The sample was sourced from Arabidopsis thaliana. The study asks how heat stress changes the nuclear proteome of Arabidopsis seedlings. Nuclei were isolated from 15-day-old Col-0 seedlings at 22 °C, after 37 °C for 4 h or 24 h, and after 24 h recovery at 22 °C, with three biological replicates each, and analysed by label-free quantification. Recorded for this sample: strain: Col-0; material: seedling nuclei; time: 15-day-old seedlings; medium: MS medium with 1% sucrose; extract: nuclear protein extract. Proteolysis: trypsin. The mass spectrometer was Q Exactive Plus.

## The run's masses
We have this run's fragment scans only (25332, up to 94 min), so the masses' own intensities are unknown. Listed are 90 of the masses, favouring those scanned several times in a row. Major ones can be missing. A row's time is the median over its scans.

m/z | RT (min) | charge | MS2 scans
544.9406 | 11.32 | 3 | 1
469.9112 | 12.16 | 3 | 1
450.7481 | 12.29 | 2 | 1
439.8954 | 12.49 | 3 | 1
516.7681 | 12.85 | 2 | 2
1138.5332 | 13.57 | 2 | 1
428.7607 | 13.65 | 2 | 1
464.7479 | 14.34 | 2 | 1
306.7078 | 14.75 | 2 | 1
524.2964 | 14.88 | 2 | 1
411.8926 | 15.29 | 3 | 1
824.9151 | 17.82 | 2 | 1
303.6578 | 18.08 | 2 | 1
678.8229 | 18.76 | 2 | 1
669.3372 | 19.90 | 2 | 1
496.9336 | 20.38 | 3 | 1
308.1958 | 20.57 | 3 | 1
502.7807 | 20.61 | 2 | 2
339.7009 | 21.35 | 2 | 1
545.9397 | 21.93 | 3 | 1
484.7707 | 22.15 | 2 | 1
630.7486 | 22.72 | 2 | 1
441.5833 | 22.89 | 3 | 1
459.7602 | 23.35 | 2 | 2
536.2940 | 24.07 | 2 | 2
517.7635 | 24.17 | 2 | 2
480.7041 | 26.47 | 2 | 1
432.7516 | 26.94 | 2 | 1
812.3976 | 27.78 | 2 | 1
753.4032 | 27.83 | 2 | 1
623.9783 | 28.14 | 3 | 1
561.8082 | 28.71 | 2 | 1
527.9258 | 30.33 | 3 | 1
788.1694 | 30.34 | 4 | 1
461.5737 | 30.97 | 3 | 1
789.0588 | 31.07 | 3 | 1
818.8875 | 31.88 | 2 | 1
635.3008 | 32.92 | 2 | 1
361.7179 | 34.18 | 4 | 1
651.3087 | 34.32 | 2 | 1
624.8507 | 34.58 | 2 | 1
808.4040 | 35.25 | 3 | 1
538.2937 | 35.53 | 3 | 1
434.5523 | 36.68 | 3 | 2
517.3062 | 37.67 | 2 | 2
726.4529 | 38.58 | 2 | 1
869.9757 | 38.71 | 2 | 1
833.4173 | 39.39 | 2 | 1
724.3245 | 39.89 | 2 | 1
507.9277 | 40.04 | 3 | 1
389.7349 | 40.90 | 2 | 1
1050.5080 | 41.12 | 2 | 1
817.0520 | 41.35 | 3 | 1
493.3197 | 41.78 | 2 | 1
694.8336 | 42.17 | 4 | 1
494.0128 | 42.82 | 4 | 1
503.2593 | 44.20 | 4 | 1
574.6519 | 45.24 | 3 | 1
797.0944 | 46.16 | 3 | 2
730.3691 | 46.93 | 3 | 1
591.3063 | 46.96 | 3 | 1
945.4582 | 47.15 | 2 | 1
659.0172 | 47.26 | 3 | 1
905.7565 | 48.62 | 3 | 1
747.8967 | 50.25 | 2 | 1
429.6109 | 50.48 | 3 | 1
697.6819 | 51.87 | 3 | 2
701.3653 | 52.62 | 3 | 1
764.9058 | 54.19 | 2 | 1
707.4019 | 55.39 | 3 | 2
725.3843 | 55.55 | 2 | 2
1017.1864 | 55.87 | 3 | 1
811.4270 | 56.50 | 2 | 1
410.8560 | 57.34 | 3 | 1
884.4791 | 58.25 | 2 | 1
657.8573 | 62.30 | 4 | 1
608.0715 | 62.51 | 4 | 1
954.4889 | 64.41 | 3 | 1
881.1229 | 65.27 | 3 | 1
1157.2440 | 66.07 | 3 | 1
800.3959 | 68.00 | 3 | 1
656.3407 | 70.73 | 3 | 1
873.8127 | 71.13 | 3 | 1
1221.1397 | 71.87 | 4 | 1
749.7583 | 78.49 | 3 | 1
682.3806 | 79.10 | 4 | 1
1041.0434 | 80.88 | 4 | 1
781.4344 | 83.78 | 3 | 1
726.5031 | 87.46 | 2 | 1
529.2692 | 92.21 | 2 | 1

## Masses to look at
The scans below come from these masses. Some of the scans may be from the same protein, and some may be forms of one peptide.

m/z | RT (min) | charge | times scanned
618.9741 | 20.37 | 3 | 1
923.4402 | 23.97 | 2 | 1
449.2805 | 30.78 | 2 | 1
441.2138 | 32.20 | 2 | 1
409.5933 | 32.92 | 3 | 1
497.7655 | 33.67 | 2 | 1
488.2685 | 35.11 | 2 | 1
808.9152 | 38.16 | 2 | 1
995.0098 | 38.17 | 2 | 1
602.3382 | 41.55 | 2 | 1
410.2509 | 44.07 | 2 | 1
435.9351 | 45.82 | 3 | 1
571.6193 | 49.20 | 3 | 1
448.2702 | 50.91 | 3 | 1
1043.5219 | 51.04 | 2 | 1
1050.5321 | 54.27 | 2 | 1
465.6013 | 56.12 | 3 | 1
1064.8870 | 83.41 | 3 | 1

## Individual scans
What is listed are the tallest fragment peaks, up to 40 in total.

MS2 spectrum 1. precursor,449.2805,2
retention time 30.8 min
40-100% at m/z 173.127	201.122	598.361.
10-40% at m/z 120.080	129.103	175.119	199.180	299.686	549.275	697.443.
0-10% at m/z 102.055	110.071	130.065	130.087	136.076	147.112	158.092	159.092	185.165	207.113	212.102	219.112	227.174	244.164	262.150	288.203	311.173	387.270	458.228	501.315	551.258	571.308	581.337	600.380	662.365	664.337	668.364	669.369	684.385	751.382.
Possible identities:
1. SIVPNVIR, 0.99
From: Probable inactive nicotinamidase At3g16190 (At3g16190, Q93Z51)
Explained peaks: y1 175.12; y2 288.20; y3 387.27; y4 501.32; y5 598.36; y5 2+ 299.69; y6 697.44; b2 201.12; y1-NH3 158.09; y5-NH3 581.34; a2 173.13; int(PN) 212.10; int(VPN) 311.17

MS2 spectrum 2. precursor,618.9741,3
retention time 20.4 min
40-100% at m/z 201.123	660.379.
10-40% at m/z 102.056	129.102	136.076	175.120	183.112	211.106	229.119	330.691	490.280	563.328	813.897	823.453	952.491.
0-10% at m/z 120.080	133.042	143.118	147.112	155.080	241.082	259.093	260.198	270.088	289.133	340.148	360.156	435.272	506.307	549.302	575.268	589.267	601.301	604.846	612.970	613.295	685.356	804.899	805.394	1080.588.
Possible identities:
1. EVEEC[+57.0215]KKEYPGAFIR, 0.99
From: Ribulose bisphosphate carboxylase small subunit 2B, chloroplastic (RBCS-2B, P10797) (or a close relative)
Explained peaks: y1 175.12; y3 435.27; y4 506.31; y5 563.33; y6 660.38; y6 2+ 330.69; y7 823.45; y8 952.49; y9 1080.59; y10 2+ 604.85; y13 2+ 813.90; b2 229.12; y13-H2O 2+ 804.90; y13-NH3 2+ 805.39; b2-H2O 211.11; b3-H2O 340.15; b9-H2O 2+ 589.27; a1 102.06; a2 201.12; precursor-H2O 3+ 612.97; precursor-NH3 3+ 613.30; int(PG) 155.08; int(EE-H2O) 241.08; int(EE) 259.09; int(C[+57.0215]K) 289.13; int(KKEY) 549.30; F immonium 120.08; C(cam) immonium 133.04; Y immonium 136.08

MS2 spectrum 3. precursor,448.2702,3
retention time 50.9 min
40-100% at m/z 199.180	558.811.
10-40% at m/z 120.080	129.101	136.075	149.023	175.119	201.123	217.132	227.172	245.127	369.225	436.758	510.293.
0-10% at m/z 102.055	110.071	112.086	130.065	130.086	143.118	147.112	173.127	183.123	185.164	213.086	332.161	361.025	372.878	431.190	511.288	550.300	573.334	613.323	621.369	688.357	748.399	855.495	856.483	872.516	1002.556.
Possible identities:
1. IIPFSFLRPPR, 0.98
From: Oligosaccharyltransferase complex/magnesium transporter family protein (At4g29870, A0A178UUN9)
Explained peaks: y1 175.12; y3 369.23; y7 872.52; y7 2+ 436.76; y8 2+ 510.29; y9 2+ 558.81; b2 227.17; y7-NH3 855.50; y8-NH3 1002.56; y9-NH3 2+ 550.30; a2 199.18; int(PF-CO) 217.13; int(PF) 245.13; int(PFS) 332.16; R-NH3 immonium 112.09; F immonium 120.08

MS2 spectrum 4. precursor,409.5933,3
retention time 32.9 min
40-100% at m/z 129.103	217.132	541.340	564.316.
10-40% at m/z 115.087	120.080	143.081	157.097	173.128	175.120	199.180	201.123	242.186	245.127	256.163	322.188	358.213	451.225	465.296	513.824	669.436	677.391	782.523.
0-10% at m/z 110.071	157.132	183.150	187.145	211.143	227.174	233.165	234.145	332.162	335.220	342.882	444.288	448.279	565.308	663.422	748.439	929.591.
Possible identities:
1. ISPFLKPGIVR, 0.99
From: Uncharacterized protein (At4g34630, A0A654FVZ4)
Explained peaks: y1 175.12; y4 444.29; y5 541.34; y6 669.44; y6 2+ 335.22; y7 782.52; y8 929.59; y8 2+ 465.30; y9 2+ 513.82; y9 3+ 342.88; b2 201.12; a2 173.13; int(PFL) 358.21; F immonium 120.08

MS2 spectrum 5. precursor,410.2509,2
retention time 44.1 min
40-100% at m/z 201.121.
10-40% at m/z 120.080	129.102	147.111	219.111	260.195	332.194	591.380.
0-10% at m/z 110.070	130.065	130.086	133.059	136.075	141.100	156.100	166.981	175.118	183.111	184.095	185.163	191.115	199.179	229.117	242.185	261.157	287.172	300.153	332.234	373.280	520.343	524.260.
Possible identities:
1. DIAFLIK, 0.98
From: Monofunctional riboflavin biosynthesis protein RIBA 3, chloroplastic (RIBA3, Q9FN89)
Explained peaks: y1 147.11; y2 260.20; y3 373.28; y4 520.34; y5 591.38; b2 229.12; b3 300.15; y1-H2O 129.10; y1-NH3 130.09; y2-H2O 242.19; a2 201.12; int(AF-CO) 191.12; int(AF) 219.11; int(FL) 261.16; int(IAF) 332.19; F immonium 120.08

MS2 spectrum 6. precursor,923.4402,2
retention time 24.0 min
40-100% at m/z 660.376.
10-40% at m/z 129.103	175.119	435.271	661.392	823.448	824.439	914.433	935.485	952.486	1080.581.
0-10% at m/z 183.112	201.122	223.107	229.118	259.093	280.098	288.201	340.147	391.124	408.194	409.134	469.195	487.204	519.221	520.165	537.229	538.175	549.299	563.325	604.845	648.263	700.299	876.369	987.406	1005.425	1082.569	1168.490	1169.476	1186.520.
Compared with scan 2, the neutral mass is about 9.03 Da lighter. Shared peaks include that scan's y1, y3, y5, y6, y7, y8, y9 and y10 2+.
Possible identities:
1. EVEEC[+47.9847]KKEYPGAFIR, 0.90
From: Ribulose bisphosphate carboxylase small subunit 2B, chloroplastic (RBCS-2B, P10797) (or a close relative)
Explained peaks: y1 175.12; y2 288.20; y3 435.27; y5 563.33; y6 660.38; y7 823.45; y8 952.49; y9 1080.58; y10 2+ 604.85; b2 229.12; b4 487.20; b3-H2O 340.15; b4-H2O 469.20; b7-H2O 876.37; b8-H2O 1005.43; b9-H2O 1168.49; b9-NH3 1169.48; a2 201.12; precursor-H2O 2+ 914.43; int(EE) 259.09; int(C[+47.9847]K) 280.10; int(EC[+47.9847]KK) 537.23; int(KKEY) 549.30

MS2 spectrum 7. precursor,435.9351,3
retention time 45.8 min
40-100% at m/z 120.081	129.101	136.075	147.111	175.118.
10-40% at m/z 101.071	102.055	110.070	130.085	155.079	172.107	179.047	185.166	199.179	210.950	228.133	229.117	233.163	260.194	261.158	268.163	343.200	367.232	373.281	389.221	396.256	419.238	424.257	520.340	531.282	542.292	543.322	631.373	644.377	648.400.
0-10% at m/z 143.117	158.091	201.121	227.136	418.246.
Possible identities:
1. YKPGLVQFLLK, 0.99
From: Vacuolar protein sorting-associated protein 45 homolog (VPS45, O49048)
Explained peaks: y1 147.11; y2 260.19; y3 373.28; y4 520.34; y5 648.40; b3 389.22; y1-H2O 129.10; y1-NH3 130.09; y5-NH3 631.37; b5-NH3 542.29; int(PGL) 268.16; int(PGLV) 367.23; int(KPGL) 396.26; Q immonium 101.07; F immonium 120.08; Y immonium 136.08

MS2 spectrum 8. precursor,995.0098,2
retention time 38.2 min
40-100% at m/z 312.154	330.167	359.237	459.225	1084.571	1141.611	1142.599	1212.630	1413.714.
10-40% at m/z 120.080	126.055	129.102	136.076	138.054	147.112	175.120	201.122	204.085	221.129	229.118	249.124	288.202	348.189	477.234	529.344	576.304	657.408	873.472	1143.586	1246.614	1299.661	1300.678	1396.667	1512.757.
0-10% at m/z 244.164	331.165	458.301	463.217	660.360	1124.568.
Possible identities:
1. DITFVNSAGPNSEQAVALR, 0.99
From: Probable pectinesterase/pectinesterase inhibitor 35 (PME35, Q9LYT5)
Explained peaks: y1 175.12; y2 288.20; y3 359.24; y4 458.30; y5 529.34; y6 657.41; y8 873.47; y10 1084.57; y11 1141.61; y12 1212.63; y13 1299.66; y14 1413.71; y15 1512.76; b2 229.12; b3 330.17; b4 477.23; b5 576.30; y11-NH3 1124.57; y14-NH3 1396.67; b3-H2O 312.15; b4-H2O 459.23; a2 201.12; int(TF-CO) 221.13; int(TF) 249.12; int(TFV) 348.19; F immonium 120.08

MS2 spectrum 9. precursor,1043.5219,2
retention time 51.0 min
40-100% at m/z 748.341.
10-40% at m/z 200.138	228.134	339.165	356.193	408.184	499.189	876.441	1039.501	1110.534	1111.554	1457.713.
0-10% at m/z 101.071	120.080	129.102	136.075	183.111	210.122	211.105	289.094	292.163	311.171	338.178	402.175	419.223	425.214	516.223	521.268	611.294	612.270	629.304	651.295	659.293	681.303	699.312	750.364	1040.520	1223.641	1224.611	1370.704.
Possible identities:
1. QVQC[+57.0215]ISFIAYKPPSFTEA, 0.99
From: Ribulose bisphosphate carboxylase small subunit 2B, chloroplastic (RBCS-2B, P10797) (or a close relative)
Explained peaks: y6 651.30; y7 748.34; y8 876.44; y9 1039.50; y10 1110.53; y11 1223.64; y12 1370.70; y13 1457.71; b2 228.13; b3 356.19; b4 516.22; b5 629.30; b2-H2O 210.12; b2-NH3 211.11; b3-H2O 338.18; b3-NH3 339.17; b4-NH3 499.19; b5-H2O 611.29; b5-NH3 612.27; b6-NH3 699.31; a1 101.07; a2 200.14; int(QC[+57.0215]) 289.09; int(YK) 292.16; int(QC[+57.0215]I) 402.18; F immonium 120.08; Y immonium 136.08

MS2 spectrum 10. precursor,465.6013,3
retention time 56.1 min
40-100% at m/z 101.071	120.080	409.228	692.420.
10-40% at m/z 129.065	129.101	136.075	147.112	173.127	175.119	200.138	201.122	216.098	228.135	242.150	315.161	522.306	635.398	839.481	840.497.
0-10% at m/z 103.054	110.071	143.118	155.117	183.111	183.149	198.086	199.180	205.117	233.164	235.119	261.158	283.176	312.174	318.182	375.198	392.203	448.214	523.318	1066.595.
Possible identities:
1. GASLNLFGLLPHR, 0.99
From: Plastid division protein PDV2 (PDV2, Q9XII1)
Explained peaks: y1 175.12; y2 312.17; y3 409.23; y3 2+ 205.12; y4 522.31; y5 635.40; y6 692.42; y7 839.48; y9 1066.60; b2 129.07; b3 216.10; y3-NH3 392.20; b3-H2O 198.09; a2 101.07; int(SL-CO) 173.13; int(SL-H2O) 183.11; int(LN-CO) 200.14; int(SL) 201.12; int(LN) 228.14; int(LF-CO) 233.16; int(PH) 235.12; int(LF) 261.16; int(LFG) 318.18; int(NLF) 375.20; H immonium 110.07; F immonium 120.08

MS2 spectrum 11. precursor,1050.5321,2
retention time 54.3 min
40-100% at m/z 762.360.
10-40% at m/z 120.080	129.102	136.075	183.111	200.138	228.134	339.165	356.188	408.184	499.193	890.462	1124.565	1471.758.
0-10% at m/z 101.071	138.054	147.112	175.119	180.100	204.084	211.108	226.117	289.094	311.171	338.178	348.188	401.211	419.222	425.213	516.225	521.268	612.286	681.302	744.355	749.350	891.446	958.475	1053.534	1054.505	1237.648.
Against scan 9, the neutral mass is about 14.02 Da heavier. The peaks in common include that scan's b2 and b4. Shifted by that mass: scan 9's y7 to 762.36, y8 to 890.46, y9 to 1053.53, y10 to 1124.57, y11 to 1237.65.
Possible identities:
1. QVQC[+57.0215]ISFIAYKPPSFTE[+14.0157]A, 0.80
From: Ribulose bisphosphate carboxylase small subunit 2B, chloroplastic (RBCS-2B, P10797) (or a close relative), if the peptide is right
Explained peaks: y7 762.36; y8 890.46; y9 1053.53; y10 1124.57; y11 1237.65; y13 1471.76; b2 228.13; b4 516.23; y7-H2O 744.36; b2-NH3 211.11; b3-H2O 338.18; b3-NH3 339.17; b4-NH3 499.19; b5-NH3 612.29; b8-H2O 958.48; a1 101.07; a2 200.14; F immonium 120.08; Y immonium 136.08

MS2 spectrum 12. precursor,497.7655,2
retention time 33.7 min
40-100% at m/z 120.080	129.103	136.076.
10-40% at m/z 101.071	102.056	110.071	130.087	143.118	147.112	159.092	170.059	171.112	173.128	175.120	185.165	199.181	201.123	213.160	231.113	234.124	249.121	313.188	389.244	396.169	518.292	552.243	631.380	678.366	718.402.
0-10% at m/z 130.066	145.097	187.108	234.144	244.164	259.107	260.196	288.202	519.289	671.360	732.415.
Possible identities:
1. EFSIETLR, 0.50
2. EFSIETIR, 0.50
From: Serine/threonine-protein kinase BSK7 (BSK7, F4I3M3) (or a close relative)
Explained peaks (top candidate): y1 175.12; y2 288.20; y3 389.24; y4 518.29; y5 631.38; y6 718.40; b2-H2O 259.11; a1 102.06; a2 249.12; F immonium 120.08

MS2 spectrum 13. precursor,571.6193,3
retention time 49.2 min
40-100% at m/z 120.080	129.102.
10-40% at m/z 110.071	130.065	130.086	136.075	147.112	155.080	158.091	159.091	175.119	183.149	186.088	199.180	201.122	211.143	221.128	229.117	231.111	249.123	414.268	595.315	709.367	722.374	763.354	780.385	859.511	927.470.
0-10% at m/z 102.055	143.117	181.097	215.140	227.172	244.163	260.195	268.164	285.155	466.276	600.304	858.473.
Possible identities:
1. M[+15.9949]PLLEWFANEYKR, 0.99
From: Eukaryotic peptide chain release factor subunit 1-2 (ERF1-2, Q9LPV8) (or a close relative)
Explained peaks: y1 175.12; y3 466.28; y4 595.32; y5 709.37; y6 780.39; y7 927.47; b5 600.30; y1-NH3 158.09; b2-CH4SO 181.10; int(PL-CO) 183.15; int(AN) 186.09; int(PL) 211.14; E immonium 102.06; F immonium 120.08; Y immonium 136.08; W immonium 159.09

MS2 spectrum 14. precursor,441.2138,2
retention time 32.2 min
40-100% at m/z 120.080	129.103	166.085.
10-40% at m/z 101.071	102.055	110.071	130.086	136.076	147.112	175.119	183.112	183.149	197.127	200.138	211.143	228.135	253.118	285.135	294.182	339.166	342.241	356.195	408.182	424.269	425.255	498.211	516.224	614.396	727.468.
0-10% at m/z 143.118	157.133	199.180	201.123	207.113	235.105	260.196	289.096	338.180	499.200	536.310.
Relative to scan 9, this peptide measures about 1204.62 Da lighter. The peaks in common include that scan's b2, b3 and b4. Shifted by that mass: scan 9's y12 to 166.09 (y1 here).
Possible identities:
1. QVQC[+57.0215]ISF, 0.98
From: Ribulose bisphosphate carboxylase small subunit 2B, chloroplastic (RBCS-2B, P10797) (or a close relative)
Explained peaks: y1 166.09; y2 253.12; b2 228.14; b3 356.20; b4 516.22; y2-H2O 235.11; b3-H2O 338.18; b3-NH3 339.17; b4-H2O 498.21; b4-NH3 499.20; a1 101.07; a2 200.14; int(IS-H2O) 183.11; int(IS) 201.12; int(QC[+57.0215]) 289.10; F immonium 120.08

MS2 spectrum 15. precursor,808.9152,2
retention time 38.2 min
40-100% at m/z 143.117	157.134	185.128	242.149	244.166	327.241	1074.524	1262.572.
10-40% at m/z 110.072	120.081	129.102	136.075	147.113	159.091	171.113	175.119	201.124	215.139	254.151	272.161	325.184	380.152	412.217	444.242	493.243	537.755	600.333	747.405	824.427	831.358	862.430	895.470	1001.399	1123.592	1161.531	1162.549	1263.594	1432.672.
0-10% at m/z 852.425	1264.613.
Possible identities:
1. AIGITSPDDFGVAEPK, 0.99
From: Protein CHLORORESPIRATORY REDUCTION 6, chloroplastic (CRR6, O82258)
Explained peaks: y1 147.11; y2 244.17; y4 444.24; y6 600.33; y7 747.41; y8 862.43; y10 2+ 537.76; y11 1161.53; y12 1262.57; y14 1432.67; b2 185.13; b3 242.15; b11 1074.52; y1-H2O 129.10; b9-H2O 852.43; a2 157.13; int(IG-CO) 143.12; int(IG) 171.11; int(IT) 215.14; int(GIT-H2O) 254.15; int(GIT) 272.16; F immonium 120.08

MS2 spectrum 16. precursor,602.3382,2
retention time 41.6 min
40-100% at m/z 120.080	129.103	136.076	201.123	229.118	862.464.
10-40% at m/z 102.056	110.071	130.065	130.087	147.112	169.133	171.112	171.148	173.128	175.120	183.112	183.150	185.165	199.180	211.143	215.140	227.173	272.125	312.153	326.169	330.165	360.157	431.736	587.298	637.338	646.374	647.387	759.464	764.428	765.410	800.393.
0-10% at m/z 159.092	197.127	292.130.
Possible identities:
1. VEIPFDSVVAK, 0.90
From: Plastid division protein PDV2 (PDV2, Q9XII1)
Explained peaks: y1 147.11; y7 765.41; y8 862.46; y8 2+ 431.74; b2 229.12; y1-H2O 129.10; y1-NH3 130.09; a2 201.12; int(PFD) 360.16; E immonium 102.06; F immonium 120.08

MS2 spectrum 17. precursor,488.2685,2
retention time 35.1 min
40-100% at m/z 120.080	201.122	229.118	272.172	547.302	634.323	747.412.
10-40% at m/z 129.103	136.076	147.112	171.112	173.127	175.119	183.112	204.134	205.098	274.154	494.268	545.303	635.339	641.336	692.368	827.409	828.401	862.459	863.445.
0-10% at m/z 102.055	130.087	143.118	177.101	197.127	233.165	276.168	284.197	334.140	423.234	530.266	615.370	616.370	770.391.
Possible identities:
1. LDLSPFQR, 0.99
From: Protein CHLORORESPIRATORY REDUCTION 6, chloroplastic (CRR6, O82258)
Explained peaks: y1 175.12; y4 547.30; y4 2+ 274.15; y5 634.32; y6 747.41; y7 862.46; b2 229.12; y4-NH3 530.27; a2 201.12; F immonium 120.08

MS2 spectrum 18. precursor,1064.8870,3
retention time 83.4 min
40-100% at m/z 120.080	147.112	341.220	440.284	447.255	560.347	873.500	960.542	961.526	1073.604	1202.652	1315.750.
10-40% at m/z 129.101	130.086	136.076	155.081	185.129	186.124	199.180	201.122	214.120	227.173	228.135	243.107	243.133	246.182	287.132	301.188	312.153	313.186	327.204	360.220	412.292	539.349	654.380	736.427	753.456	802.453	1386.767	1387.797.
Possible identities:
1. ILNVVDVSYGGENGFNQAIELSAEILSNVK, 0.99
From: Eukaryotic peptide chain release factor subunit 1-2 (ERF1-2, Q9LPV8) (or a close relative)
Explained peaks: y1 147.11; y2 246.18; y3 360.22; y4 447.26; y5 560.35; y7 802.45; y8 873.50; y9 960.54; y10 1073.60; y11 1202.65; y12 1315.75; y13 1386.77; b2 227.17; b3 341.22; b4 440.28; b5 539.35; b6 654.38; b7 753.46; y1-H2O 129.10; y1-NH3 130.09; b7-NH3 736.43; a2 199.18; a4 412.29; int(AI) 185.13; int(NV-CO) 186.12; int(LS) 201.12; int(NV) 214.12; int(LN) 228.14; int(NQ) 243.11; int(IE) 243.13; int(NVV) 313.19; F immonium 120.08; Y immonium 136.08

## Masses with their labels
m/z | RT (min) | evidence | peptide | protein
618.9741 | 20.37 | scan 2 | EVEEC[+57.0215]KKEYPGAFIR | RBCS-2B (or a close relative)
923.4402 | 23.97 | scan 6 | EVEEC[+47.9847]KKEYPGAFIR | RBCS-2B (or a close relative)
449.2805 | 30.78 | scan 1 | SIVPNVIR | At3g16190
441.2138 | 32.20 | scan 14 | QVQC[+57.0215]ISF | RBCS-2B (or a close relative)
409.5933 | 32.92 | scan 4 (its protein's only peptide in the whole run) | ISPFLKPGIVR | Uncharacterized protein (A0A654FVZ4) (rests on one peptide)
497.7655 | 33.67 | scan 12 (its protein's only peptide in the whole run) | EFSIETLR (I or L uncertain) | BSK7 (or a close relative) (rests on one peptide)
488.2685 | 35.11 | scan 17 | LDLSPFQR | CRR6
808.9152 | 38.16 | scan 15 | AIGITSPDDFGVAEPK | CRR6
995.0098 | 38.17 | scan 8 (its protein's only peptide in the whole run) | DITFVNSAGPNSEQAVALR | PME35 (rests on one peptide)
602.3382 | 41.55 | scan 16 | VEIPFDSVVAK | PDV2
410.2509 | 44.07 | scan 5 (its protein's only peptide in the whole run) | DIAFLIK | RIBA3 (rests on one peptide)
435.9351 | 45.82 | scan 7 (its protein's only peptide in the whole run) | YKPGLVQFLLK | VPS45 (rests on one peptide)
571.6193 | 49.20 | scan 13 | M[+15.9949]PLLEWFANEYKR | ERF1-2 (or a close relative)
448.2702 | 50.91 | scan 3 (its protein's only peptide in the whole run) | IIPFSFLRPPR | Oligosaccharyltransferase complex/magnesium transporter family protein (A0A178UUN9) (rests on one peptide)
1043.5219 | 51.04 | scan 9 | QVQC[+57.0215]ISFIAYKPPSFTEA | RBCS-2B (or a close relative)
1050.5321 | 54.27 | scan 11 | QVQC[+57.0215]ISFIAYKPPSFTE[+14.0157]A (uncertain) | RBCS-2B (or a close relative), if the peptide is right
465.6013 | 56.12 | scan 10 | GASLNLFGLLPHR | PDV2
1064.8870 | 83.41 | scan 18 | ILNVVDVSYGGENGFNQAIELSAEILSNVK | ERF1-2 (or a close relative)

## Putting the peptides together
- Scans 2, 6, 9 and 14: 3 peptides of Ribulose bisphosphate carboxylase small subunit 2B, chloroplastic (RBCS-2B, P10797). These scans cover residues 141-155 and 164-181 of its 181 residues. Each could also come from a close relative. Scan 11 may belong here too.
- Scans 10 and 16: 2 peptides of Plastid division protein PDV2 (PDV2, Q9XII1). These scans cover residues 245-257 and 289-299 of its 307 residues.
- Scans 13 and 18: 2 peptides of Eukaryotic peptide chain release factor subunit 1-2 (ERF1-2, Q9LPV8). These scans cover residues 249-278 and 371-383 of its 434 residues. Each could also come from a close relative.
- Scans 15 and 17: 2 peptides of Protein CHLORORESPIRATORY REDUCTION 6, chloroplastic (CRR6, O82258). These scans cover residues 93-116 of its 246 residues.